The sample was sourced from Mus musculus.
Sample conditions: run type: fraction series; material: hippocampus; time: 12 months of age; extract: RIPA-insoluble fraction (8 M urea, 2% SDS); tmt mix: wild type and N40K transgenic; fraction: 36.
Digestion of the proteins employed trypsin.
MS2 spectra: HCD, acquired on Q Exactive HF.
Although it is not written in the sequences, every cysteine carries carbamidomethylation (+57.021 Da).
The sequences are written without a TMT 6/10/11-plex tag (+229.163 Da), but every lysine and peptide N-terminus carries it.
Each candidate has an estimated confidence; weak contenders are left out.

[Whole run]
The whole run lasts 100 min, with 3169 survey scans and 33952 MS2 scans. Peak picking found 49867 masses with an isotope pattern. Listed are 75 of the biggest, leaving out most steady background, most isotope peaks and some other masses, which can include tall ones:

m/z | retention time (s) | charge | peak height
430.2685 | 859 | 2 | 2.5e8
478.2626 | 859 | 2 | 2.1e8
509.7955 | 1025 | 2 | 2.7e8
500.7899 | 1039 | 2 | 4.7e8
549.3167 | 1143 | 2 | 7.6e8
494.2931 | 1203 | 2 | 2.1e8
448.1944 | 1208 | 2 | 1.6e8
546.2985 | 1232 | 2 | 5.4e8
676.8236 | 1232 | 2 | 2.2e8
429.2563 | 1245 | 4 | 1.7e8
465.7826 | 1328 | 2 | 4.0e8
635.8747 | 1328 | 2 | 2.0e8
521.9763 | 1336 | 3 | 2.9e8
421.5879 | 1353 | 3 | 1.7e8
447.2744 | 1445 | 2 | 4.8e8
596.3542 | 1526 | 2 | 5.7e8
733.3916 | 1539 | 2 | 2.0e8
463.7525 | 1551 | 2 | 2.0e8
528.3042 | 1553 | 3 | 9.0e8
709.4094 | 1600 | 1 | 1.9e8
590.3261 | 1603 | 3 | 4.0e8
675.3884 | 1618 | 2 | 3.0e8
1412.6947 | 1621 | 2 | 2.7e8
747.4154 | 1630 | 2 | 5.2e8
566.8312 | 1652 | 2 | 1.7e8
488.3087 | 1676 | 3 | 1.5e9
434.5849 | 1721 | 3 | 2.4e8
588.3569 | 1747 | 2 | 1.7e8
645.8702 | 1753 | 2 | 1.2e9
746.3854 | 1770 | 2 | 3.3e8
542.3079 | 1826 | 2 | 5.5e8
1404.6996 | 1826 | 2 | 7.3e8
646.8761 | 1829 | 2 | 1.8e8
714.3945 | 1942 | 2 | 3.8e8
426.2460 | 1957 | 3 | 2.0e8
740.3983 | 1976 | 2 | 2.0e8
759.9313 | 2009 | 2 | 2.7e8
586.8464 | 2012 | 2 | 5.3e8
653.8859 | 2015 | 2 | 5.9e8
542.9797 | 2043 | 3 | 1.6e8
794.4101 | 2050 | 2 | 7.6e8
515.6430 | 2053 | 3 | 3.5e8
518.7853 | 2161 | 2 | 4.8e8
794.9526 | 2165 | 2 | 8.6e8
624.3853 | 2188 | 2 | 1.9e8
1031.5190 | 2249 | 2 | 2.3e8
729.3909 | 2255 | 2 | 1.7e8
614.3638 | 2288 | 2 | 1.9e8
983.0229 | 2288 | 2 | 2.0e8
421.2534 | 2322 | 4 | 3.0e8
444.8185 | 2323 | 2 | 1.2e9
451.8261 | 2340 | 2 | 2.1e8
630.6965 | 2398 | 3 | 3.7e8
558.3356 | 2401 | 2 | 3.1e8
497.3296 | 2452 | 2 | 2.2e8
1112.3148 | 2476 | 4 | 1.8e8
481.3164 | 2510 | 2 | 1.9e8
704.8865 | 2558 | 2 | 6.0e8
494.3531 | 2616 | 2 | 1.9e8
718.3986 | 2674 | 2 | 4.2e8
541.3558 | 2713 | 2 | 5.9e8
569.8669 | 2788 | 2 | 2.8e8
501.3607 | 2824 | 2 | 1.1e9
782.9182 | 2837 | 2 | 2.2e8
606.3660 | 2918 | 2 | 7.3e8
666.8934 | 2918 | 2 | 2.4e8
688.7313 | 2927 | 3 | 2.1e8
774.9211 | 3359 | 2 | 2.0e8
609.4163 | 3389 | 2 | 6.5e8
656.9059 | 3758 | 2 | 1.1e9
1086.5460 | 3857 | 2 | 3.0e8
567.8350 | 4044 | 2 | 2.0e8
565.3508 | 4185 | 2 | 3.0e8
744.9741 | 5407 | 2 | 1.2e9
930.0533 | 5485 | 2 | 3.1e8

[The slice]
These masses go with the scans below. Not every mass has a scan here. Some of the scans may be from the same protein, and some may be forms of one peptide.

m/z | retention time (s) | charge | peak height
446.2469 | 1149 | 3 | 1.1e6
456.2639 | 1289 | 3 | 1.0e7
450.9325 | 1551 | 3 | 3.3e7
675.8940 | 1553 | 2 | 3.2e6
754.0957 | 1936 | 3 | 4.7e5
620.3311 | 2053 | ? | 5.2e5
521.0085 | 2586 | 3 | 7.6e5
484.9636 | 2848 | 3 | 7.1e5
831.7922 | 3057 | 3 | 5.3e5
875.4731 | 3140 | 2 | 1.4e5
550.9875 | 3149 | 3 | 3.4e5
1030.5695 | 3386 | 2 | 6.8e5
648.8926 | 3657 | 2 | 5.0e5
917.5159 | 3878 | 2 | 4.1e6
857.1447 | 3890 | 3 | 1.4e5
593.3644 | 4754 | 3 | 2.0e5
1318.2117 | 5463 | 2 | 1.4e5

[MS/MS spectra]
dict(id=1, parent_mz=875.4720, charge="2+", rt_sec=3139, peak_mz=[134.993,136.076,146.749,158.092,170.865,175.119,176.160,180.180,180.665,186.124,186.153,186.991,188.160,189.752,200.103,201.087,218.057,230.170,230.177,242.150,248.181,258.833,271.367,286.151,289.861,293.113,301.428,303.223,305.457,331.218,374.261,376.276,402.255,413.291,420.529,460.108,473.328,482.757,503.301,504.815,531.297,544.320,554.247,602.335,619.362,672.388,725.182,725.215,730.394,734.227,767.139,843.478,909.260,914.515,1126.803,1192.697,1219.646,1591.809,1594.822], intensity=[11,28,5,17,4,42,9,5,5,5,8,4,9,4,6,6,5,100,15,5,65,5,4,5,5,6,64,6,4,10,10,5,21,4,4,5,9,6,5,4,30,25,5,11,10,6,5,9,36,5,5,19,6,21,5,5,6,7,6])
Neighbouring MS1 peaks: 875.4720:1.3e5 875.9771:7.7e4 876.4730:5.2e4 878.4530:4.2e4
Annotated peaks:
175.119	y1
544.320	y5
1219.646	y11
331.218	b1
402.255	b2
531.297	b3
602.335	b4
730.394	b5
843.478	b6
914.515	b7
158.092	y1-NH3
286.151	y3-NH3
303.223	a1
374.261	a2
503.301	a3
136.076	imm Y
230.170	whole tag
Proposed peptide: TAEAQLAYELQGAR
Confidence: high, 99%

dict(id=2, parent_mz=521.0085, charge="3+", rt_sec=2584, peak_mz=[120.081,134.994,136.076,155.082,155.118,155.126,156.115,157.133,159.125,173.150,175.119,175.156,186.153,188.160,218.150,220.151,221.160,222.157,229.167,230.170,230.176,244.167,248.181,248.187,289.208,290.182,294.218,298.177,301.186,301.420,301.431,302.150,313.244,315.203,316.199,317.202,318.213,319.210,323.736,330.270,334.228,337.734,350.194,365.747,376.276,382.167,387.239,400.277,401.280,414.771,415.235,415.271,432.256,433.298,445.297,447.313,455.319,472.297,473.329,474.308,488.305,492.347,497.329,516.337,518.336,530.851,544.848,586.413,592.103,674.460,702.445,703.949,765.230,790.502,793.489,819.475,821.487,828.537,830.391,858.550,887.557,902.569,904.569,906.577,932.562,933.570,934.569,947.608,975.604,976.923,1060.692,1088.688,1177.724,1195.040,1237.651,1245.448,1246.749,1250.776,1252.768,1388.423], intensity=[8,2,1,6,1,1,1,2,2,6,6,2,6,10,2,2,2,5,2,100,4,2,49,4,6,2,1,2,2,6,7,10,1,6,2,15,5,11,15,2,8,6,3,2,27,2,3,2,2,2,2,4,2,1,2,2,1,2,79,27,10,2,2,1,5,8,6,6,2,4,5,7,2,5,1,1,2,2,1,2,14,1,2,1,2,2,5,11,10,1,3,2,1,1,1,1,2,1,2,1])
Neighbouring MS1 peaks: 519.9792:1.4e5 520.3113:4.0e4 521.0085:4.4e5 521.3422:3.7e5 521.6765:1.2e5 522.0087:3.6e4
Annotated peaks:
376.276	y1
473.329	y2
586.413	y3
790.502	y5
887.557	y6
317.202	b1
674.460	b2
337.734	b2 2+
828.537	b4
414.771	b4 2+
975.604	b5
488.305	b5 2+
1088.688	b6
544.848	b6 2+
455.319	y2-H2O
387.239	y5-NH3 2+
289.208	a1
947.608	a5
1060.692	a6
302.150	PGF internal
415.235	PGFL internal
120.081	imm F
230.170	whole tag
Proposed peptide: SKPGFLPK
Confidence: high, 99%

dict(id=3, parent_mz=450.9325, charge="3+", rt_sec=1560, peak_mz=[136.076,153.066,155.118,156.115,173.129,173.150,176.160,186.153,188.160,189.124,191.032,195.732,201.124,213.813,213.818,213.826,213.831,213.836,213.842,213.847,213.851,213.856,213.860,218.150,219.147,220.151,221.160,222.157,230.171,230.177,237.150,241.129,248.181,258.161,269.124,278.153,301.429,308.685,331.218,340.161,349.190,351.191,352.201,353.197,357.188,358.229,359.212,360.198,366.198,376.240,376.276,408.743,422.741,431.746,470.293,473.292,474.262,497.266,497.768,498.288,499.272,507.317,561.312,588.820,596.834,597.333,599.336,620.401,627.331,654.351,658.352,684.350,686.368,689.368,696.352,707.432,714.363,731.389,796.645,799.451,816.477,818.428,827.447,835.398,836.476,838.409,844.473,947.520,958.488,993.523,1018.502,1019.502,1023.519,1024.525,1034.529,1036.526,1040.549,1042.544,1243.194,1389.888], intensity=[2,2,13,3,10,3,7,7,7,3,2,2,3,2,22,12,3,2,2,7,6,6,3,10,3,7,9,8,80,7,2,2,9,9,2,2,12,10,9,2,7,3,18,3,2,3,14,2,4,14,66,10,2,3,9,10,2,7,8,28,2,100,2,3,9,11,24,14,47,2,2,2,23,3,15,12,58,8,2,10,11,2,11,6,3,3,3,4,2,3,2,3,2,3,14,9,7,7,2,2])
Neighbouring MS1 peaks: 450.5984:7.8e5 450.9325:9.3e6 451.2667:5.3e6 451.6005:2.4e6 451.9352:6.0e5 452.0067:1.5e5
Annotated peaks:
376.276	y1
507.317	y2
620.401	y3
707.432	y4
836.476	y5
359.212	b1
258.161	b2 2+
731.389	b4
366.198	b4 2+
844.473	b5
422.741	b5 2+
498.288	b2-NH3
627.331	b3-NH3
714.363	b4-NH3
827.447	b5-NH3
958.488	b6-NH3
331.218	a1
816.477	a5
173.129	SI-CO internal
201.124	SI internal
230.171	whole tag
Proposed peptide: ERESIMK
Confidence: high, 99%

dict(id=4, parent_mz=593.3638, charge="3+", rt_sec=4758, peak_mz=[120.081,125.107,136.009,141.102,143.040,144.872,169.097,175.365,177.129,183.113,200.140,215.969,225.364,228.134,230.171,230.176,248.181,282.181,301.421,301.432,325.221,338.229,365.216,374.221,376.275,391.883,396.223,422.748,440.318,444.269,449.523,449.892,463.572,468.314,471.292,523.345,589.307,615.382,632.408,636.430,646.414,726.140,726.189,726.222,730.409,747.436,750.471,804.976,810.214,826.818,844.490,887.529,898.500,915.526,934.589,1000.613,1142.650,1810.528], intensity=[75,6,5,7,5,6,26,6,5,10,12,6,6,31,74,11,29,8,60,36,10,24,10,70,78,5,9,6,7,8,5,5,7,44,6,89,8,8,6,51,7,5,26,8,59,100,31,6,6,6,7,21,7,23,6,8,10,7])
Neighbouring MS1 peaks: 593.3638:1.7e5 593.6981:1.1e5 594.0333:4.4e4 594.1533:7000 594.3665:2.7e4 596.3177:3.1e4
Annotated peaks:
376.275	y1
523.345	y2
636.430	y3
750.471	y4
934.589	y6
632.408	b3
747.436	b4
374.221	b4 2+
844.490	b5
422.748	b5 2+
915.526	b6
1142.650	b8
468.314	b2-NH3
615.382	b3-NH3
730.409	b4-NH3
365.216	b4-H2O 2+
898.500	b6-NH3
887.529	a6
141.102	PA-CO internal
169.097	PA internal
200.140	LN-CO internal
228.134	LN internal
282.181	PAL internal
396.223	PALN internal
120.081	imm F
230.171	whole tag
Proposed peptide: RVFDPALNLFK
Confidence: high, 99%

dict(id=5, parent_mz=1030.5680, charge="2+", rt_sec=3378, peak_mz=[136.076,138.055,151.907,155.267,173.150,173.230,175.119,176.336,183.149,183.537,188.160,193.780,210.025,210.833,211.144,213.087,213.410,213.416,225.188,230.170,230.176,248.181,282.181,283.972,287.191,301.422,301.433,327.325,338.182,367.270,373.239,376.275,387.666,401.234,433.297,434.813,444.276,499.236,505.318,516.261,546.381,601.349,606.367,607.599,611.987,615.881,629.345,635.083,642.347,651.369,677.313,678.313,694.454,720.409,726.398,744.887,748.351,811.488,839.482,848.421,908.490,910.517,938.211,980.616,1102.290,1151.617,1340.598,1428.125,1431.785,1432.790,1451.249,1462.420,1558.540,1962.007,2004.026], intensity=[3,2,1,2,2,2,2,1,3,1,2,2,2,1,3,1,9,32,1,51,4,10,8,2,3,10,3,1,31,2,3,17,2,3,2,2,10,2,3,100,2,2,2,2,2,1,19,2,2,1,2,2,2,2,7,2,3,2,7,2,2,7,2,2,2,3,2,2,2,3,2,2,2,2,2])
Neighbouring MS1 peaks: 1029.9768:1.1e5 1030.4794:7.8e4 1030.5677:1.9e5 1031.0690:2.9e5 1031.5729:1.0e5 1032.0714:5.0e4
Annotated peaks:
376.275	y1
505.318	y2
606.367	y3
720.409	y4
908.490	y6
1431.785	y11
287.191	b1
401.234	b2
516.261	b3
629.345	b4
726.398	b5
839.482	b6
910.517	b7
499.236	b3-NH3
373.239	a2
601.349	a4
811.488	a6
183.149	IP-CO internal
211.144	IP internal
282.181	PLA internal
230.170	whole tag
1432.790	y11 isotope
Proposed peptide: GNDIPLALESTNTEK
Confidence: high, 99%

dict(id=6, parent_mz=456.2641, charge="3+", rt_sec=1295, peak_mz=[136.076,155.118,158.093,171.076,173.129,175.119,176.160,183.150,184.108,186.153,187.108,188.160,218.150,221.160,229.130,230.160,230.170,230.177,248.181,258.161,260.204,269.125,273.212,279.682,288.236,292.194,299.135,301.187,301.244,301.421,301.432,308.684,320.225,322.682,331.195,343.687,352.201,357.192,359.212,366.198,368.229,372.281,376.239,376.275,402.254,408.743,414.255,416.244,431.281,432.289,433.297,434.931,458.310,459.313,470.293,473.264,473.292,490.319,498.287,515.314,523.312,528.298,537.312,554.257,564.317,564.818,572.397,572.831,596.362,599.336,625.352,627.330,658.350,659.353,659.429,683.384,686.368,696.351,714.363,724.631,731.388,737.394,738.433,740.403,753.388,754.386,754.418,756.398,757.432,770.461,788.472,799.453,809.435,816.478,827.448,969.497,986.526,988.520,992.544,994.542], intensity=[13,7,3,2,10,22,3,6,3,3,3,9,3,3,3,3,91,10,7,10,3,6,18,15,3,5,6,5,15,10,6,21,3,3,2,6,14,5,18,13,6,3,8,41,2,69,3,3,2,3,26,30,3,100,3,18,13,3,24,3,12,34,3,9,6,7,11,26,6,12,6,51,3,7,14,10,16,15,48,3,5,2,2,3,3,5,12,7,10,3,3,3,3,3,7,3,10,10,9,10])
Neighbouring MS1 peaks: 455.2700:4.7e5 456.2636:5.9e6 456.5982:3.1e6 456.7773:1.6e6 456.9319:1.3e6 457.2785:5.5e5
Against scan 3, the neutral mass is about 15.99 Da heavier. Shared peaks include that scan's b1, b2 2+, b4, b4 2+ and y1. Moved by the same mass: that scan's y2 to 523.312.
Annotated peaks:
376.275	y1
523.312	y2
359.212	b1
515.314	b2
258.161	b2 2+
322.682	b3 2+
731.388	b4
366.198	b4 2+
459.313	y2-CH4SO
572.397	y3-CH4SO
659.429	y4-CH4SO
788.472	y5-CH4SO
498.287	b2-NH3
627.330	b3-NH3
714.363	b4-NH3
357.192	b4-H2O 2+
827.448	b5-NH3
434.931	precursor-CH4SO 3+
230.170	whole tag
Proposed peptide: ERESIM[Oxidation]K
Confidence: high, 99%

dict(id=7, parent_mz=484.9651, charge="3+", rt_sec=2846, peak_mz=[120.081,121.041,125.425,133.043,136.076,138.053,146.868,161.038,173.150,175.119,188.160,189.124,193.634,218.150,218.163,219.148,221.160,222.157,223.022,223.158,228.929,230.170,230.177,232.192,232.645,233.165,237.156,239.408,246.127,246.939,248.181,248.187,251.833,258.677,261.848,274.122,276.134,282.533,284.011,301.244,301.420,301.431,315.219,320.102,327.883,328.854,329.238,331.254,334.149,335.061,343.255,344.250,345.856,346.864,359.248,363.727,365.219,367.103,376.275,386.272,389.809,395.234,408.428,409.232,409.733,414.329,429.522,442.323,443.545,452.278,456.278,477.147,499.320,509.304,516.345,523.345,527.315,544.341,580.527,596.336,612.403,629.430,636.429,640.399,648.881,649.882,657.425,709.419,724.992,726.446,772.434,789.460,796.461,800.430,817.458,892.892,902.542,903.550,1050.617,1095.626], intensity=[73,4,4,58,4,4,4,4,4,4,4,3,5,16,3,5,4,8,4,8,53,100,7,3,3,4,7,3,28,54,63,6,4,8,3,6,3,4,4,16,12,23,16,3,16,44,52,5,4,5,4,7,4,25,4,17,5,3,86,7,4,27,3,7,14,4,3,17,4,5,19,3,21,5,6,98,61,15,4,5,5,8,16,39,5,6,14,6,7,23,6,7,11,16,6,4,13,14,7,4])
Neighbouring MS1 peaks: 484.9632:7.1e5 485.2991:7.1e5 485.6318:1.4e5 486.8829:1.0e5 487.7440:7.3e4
Annotated peaks:
376.275	y1
523.345	y2
636.429	y3
796.461	y4
386.272	b1
237.156	b2 2+
544.341	b3
657.425	b4
817.458	b5
409.232	b5 2+
359.248	y1-NH3
456.278	b2-NH3
527.315	b3-NH3
640.399	b4-NH3
800.430	b5-NH3
516.345	a3
629.430	a4
789.460	a5
120.081	imm F
133.043	imm C(cam)
230.170	whole tag
Proposed peptide: RSALCIFK
Confidence: high, 99%

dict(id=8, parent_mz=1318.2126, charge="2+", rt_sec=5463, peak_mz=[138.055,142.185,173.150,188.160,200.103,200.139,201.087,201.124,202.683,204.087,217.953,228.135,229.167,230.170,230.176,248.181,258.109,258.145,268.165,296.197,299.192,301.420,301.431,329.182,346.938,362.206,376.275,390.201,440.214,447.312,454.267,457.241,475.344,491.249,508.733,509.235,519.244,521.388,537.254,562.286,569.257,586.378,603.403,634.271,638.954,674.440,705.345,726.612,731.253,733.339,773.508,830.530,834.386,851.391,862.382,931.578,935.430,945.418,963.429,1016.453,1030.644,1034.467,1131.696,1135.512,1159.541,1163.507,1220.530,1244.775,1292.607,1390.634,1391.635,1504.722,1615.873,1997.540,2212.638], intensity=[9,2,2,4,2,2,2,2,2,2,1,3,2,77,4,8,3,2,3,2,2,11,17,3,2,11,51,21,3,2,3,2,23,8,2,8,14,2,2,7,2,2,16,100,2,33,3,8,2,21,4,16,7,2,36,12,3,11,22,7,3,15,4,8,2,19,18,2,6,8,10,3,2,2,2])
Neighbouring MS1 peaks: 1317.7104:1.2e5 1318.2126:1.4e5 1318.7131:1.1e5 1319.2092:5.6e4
Annotated peaks:
376.275	y1
475.344	y2
603.403	y3
674.440	y4
773.508	y5
830.530	y6
931.578	y7
1030.644	y8
1131.696	y9
1244.775	y10
390.201	b1
519.244	b2
634.271	b3
733.339	b4
862.382	b5
963.429	b6
1034.467	b7
1163.507	b8
1220.530	b9
1390.634	b11
586.378	y3-NH3
945.418	b6-H2O
1016.453	b7-H2O
362.206	a1
491.249	a2
705.345	a4
834.386	a5
935.430	a6
1135.512	a8
200.103	AQ internal
200.139	QV-CO internal
201.087	AE internal
201.124	TV internal
228.135	QV internal
258.109	AEG internal
258.145	VTG internal
329.182	TGVA internal
230.170	whole tag
1391.635	b11 isotope
Proposed peptide: CEDVETAEGVALTVTGVAQVK via the M+1 peak
Confidence: high, 99%

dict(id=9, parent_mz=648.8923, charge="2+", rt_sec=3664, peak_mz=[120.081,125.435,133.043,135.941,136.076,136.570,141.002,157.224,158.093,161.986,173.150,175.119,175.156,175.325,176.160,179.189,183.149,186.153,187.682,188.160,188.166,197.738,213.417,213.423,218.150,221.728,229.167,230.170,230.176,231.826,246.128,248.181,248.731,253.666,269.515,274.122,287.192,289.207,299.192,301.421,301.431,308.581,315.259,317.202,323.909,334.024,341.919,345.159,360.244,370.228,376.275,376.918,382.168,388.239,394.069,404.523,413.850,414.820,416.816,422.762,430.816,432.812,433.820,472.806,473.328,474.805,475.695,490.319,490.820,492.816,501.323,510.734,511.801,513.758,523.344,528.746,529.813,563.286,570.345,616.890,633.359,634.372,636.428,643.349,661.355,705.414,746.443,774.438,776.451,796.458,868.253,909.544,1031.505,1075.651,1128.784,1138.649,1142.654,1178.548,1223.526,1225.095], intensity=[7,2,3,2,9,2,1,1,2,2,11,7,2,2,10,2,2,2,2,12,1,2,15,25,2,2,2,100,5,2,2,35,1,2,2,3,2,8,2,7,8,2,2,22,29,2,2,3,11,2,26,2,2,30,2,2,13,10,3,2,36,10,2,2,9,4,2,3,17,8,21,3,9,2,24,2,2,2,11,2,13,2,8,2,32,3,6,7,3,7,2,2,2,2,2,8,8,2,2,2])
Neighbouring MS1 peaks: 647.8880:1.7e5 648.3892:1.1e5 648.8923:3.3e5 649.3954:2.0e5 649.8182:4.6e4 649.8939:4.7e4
Compared with scan 7, this peptide measures about 156.10 Da lighter. Shared peaks include that scan's y1, y2, y3 and y4. Shifted by that mass: that scan's b3 to 388.239 (b2 here), b4 to 501.323 (b3 here), b5 to 661.355 (b4 here).
Annotated peaks:
376.275	y1
523.344	y2
636.428	y3
796.458	y4
909.544	y5
317.202	b1
388.239	b2
501.323	b3
661.355	b4
774.438	b5
370.228	b2-H2O
643.349	b4-H2O
289.207	a1
360.244	a2
473.328	a3
633.359	a4
746.443	a5
345.159	ALC internal
120.081	imm F
133.043	imm C(cam)
230.170	whole tag
Proposed peptide: SALCIFK
Confidence: high, 99%

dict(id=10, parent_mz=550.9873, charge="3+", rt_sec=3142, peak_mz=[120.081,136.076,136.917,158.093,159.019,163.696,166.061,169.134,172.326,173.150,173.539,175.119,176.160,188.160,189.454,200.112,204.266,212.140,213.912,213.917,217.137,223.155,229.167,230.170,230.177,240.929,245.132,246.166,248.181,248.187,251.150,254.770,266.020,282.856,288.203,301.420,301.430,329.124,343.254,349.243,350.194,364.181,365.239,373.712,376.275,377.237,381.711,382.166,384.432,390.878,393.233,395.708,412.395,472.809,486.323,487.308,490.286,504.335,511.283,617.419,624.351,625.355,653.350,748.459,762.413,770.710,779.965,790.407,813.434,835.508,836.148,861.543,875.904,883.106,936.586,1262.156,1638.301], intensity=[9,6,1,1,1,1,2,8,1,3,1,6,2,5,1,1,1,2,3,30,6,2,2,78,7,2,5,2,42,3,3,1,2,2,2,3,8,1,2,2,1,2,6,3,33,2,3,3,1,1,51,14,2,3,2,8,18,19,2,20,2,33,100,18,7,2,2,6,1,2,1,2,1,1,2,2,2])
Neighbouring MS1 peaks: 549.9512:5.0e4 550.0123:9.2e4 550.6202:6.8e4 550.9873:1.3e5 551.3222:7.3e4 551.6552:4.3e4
Annotated peaks:
376.275	y1
504.335	y2
617.419	y3
748.459	y4
861.543	y5
393.233	b1
490.286	b2
653.350	b3
790.407	b4
395.708	b4 2+
486.323	y2-H2O
487.308	y2-NH3
365.239	a1
625.355	a3
762.413	a4
217.137	LM-CO internal
223.155	HL-CO internal
245.132	LM internal
251.150	HL internal
136.076	imm Y
230.170	whole tag
Proposed peptide: YPYHLMLQK
Confidence: high, 99%

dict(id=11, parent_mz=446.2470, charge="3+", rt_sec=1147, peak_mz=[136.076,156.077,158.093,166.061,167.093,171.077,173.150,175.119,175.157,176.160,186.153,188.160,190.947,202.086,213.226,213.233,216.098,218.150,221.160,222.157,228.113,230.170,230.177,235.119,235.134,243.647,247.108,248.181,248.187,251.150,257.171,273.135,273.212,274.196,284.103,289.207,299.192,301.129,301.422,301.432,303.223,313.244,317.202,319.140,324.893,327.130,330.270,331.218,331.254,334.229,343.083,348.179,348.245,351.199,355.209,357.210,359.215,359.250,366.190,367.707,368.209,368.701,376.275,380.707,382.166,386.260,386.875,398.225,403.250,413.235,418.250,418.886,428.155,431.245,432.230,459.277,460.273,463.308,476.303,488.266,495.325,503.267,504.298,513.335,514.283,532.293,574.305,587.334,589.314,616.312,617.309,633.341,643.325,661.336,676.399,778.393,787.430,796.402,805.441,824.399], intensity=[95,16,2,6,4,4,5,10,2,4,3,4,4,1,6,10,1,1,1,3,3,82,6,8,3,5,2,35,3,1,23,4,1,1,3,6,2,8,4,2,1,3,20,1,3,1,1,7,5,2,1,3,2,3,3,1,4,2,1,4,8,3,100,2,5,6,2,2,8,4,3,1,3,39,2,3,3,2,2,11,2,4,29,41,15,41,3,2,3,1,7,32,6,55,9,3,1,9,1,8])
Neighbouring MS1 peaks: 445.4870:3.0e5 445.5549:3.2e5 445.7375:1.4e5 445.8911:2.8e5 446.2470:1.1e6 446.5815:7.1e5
Annotated peaks:
376.275	y1
513.335	y2
257.171	y2 2+
676.399	y3
805.441	y4
317.202	b1
431.245	b2
532.293	b3
661.336	b4
824.399	b5
359.250	y1-NH3
495.325	y2-H2O
787.430	y4-H2O
413.235	b2-H2O
514.283	b3-H2O
643.325	b4-H2O
289.207	a1
403.250	a2
504.298	a3
633.341	a4
796.402	a5
216.098	NT internal
273.135	YH-CO internal
301.129	YH internal
136.076	imm Y
230.170	whole tag
Proposed peptide: SNTEYHK
Confidence: high, 99%

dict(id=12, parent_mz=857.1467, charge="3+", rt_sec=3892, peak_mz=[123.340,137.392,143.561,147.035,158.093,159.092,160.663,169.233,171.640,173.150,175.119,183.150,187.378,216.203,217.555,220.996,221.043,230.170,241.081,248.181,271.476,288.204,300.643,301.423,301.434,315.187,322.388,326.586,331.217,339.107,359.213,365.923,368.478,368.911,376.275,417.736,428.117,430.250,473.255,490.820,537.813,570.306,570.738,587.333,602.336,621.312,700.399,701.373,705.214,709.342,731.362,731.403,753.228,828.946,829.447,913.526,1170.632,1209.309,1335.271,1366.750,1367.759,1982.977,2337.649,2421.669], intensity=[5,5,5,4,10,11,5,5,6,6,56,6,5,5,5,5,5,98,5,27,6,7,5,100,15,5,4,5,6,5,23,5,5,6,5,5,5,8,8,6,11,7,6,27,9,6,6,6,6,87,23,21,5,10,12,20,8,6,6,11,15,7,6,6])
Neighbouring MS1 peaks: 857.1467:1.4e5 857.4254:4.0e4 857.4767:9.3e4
Annotated peaks:
175.119	y1
288.204	y2
587.333	y5
701.373	y6
913.526	y8
1170.632	y11
1366.750	y13
359.213	b1
430.250	b2
537.813	b6 2+
602.336	b7 2+
700.399	b9 2+
828.946	b12 2+
158.093	y1-NH3
473.255	y4-NH3
570.306	b4-H2O
331.217	a1
230.170	whole tag
829.447	b12 2+ isotope
1367.759	y13 isotope
Proposed peptide: EAGTKEEPVAADVINPMALR
Confidence: fairly high, 90%

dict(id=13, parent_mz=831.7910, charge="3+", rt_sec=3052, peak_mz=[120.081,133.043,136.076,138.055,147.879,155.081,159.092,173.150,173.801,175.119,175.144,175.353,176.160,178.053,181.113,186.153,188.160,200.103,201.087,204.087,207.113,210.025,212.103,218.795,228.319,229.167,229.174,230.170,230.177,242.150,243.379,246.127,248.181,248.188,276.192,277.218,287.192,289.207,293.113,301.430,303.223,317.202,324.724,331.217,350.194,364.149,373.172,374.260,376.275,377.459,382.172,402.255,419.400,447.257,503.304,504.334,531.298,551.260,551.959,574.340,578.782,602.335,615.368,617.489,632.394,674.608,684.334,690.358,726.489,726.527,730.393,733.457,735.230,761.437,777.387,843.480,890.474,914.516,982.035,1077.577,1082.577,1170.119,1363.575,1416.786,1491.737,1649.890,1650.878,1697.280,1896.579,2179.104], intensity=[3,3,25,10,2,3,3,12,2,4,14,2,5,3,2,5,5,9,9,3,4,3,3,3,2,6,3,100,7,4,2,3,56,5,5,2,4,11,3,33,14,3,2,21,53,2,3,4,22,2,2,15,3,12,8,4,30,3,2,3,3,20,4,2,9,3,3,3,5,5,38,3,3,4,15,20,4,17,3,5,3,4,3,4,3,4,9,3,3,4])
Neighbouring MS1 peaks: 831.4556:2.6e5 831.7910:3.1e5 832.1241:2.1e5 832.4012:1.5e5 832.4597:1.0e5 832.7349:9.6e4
Annotated peaks:
376.275	y1
504.334	y2
632.394	y3
761.437	y4
1649.890	y12
331.217	b1
402.255	b2
531.298	b3
602.335	b4
730.393	b5
843.480	b6
914.516	b7
1077.577	b8
615.368	y3-NH3
303.223	a1
374.260	a2
503.304	a3
574.340	a4
364.149	AYE internal
136.076	imm Y
230.170	whole tag
Proposed peptide: TAEAQLAYELQGAREQQK via the M+1 peak
Confidence: high, 98%

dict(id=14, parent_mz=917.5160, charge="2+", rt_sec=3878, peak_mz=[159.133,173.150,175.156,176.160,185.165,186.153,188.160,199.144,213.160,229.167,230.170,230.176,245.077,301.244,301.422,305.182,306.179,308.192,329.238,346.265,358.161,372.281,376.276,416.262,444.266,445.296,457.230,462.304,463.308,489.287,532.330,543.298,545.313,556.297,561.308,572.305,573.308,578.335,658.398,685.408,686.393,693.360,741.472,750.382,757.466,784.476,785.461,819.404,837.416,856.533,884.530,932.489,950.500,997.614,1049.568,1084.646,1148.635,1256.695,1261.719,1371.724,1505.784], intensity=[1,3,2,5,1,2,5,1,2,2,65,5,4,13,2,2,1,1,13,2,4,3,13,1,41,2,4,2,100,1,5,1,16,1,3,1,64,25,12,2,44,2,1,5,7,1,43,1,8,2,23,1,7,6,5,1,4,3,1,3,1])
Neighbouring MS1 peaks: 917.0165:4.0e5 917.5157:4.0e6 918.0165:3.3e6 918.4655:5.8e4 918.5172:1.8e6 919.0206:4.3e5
Annotated peaks:
376.276	y1
463.308	y2
578.335	y3
693.360	y4
750.382	y5
837.416	y6
950.500	y7
1049.568	y8
1148.635	y9
1261.719	y10
1505.784	y12
329.238	b1
444.266	b2
573.308	b3
686.393	b4
785.461	b5
884.530	b6
997.614	b7
1084.646	b8
1256.695	b10
1371.724	b11
445.296	y2-H2O
561.308	y3-NH3
819.404	y6-H2O
932.489	y7-H2O
301.244	a1
545.313	a3
658.398	a4
757.466	a5
856.533	a6
185.165	IV-CO internal
199.144	VV internal
213.160	IV internal
245.077	DE internal
358.161	DEI internal
457.230	DEIV internal
230.170	whole tag
Proposed peptide: VDEIVVLSGDN[Deamidated]SK
Confidence: high, 99%

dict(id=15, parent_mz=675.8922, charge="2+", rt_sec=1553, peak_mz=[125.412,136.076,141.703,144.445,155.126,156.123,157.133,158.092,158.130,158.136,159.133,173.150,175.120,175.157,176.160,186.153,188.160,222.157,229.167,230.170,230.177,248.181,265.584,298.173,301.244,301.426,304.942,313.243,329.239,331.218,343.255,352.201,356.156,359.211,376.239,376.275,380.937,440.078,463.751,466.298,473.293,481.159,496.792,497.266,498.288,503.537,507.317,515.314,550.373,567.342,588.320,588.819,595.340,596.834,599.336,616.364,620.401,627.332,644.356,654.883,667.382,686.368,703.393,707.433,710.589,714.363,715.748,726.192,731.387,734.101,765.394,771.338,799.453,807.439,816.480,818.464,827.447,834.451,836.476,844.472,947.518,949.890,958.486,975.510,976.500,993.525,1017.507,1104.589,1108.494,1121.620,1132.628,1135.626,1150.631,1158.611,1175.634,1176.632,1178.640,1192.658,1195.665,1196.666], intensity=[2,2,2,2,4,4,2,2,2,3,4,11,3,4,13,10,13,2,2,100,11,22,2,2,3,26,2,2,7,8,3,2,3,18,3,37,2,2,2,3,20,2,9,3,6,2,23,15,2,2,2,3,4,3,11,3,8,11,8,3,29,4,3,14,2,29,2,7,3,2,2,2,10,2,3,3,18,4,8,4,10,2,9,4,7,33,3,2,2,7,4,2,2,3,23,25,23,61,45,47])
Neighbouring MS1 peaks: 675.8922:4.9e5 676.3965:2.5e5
Same neutral mass as scan 3, in a different charge state and at about the same time. Recurring here: that scan's b1, b4, b5, y1, y2, y3, y4 and y5.
Annotated peaks:
376.275	y1
507.317	y2
620.401	y3
707.433	y4
836.476	y5
496.792	y6 2+
359.211	b1
515.314	b2
644.356	b3
731.387	b4
844.472	b5
975.510	b6
818.464	y5-H2O
498.288	b2-NH3
627.332	b3-NH3
714.363	b4-NH3
827.447	b5-NH3
958.486	b6-NH3
331.218	a1
616.364	a3
703.393	a4
816.480	a5
947.518	a6
667.382	precursor-NH3 2+
230.170	whole tag
Proposed peptide: ERESIMK
Confidence: fairly high, 90%

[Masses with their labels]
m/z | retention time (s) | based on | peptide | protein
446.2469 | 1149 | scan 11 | SNTEYHK | Huwe1
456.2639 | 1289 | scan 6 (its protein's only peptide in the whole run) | ERESIM[Oxidation]K | Eif4a3 (rests on one peptide)
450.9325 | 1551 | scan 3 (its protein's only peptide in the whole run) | ERESIMK | Eif4a3 (rests on one peptide)
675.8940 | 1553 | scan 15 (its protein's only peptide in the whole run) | ERESIMK | Eif4a3 (rests on one peptide)
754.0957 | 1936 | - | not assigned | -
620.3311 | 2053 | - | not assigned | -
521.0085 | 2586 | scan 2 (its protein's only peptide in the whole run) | SKPGFLPK | Prrc2c (rests on one peptide)
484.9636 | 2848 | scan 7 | RSALCIFK | Ube3b
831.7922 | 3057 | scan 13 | TAEAQLAYELQGAREQQK via the M+1 peak | Flot2
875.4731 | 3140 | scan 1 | TAEAQLAYELQGAR | Flot2
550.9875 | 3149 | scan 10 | YPYHLMLQK | Huwe1
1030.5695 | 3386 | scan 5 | GNDIPLALESTNTEK | Huwe1
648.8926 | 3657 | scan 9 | SALCIFK | Ube3b
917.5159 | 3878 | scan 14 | VDEIVVLSGDN[Deamidated]SK | Flot2
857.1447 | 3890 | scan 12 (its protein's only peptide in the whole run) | EAGTKEEPVAADVINPMALR | Sart1 (rests on one peptide)
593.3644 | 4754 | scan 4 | RVFDPALNLFK | Ube3b
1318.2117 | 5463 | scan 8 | CEDVETAEGVALTVTGVAQVK via the M+1 peak | Flot2

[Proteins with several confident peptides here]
- Scans 1, 8, 13 and 14: 4 peptides of Flotillin-2 (Flot2, Q60634). These scans cover residues 56-76, 234-251 and 378-390 of its 428 residues.
- Scans 4, 7 and 9: 3 peptides of Ubiquitin-protein ligase E3B (Ube3b, Q9ES34). These scans cover residues 71-78 and 743-753 of its 1070 residues.
- Scans 5, 10 and 11: 3 peptides of E3 ubiquitin-protein ligase HUWE1 (Huwe1, Q7TMY8). These scans cover residues 1148-1156, 1719-1733 and 4267-4273 of its 4377 residues.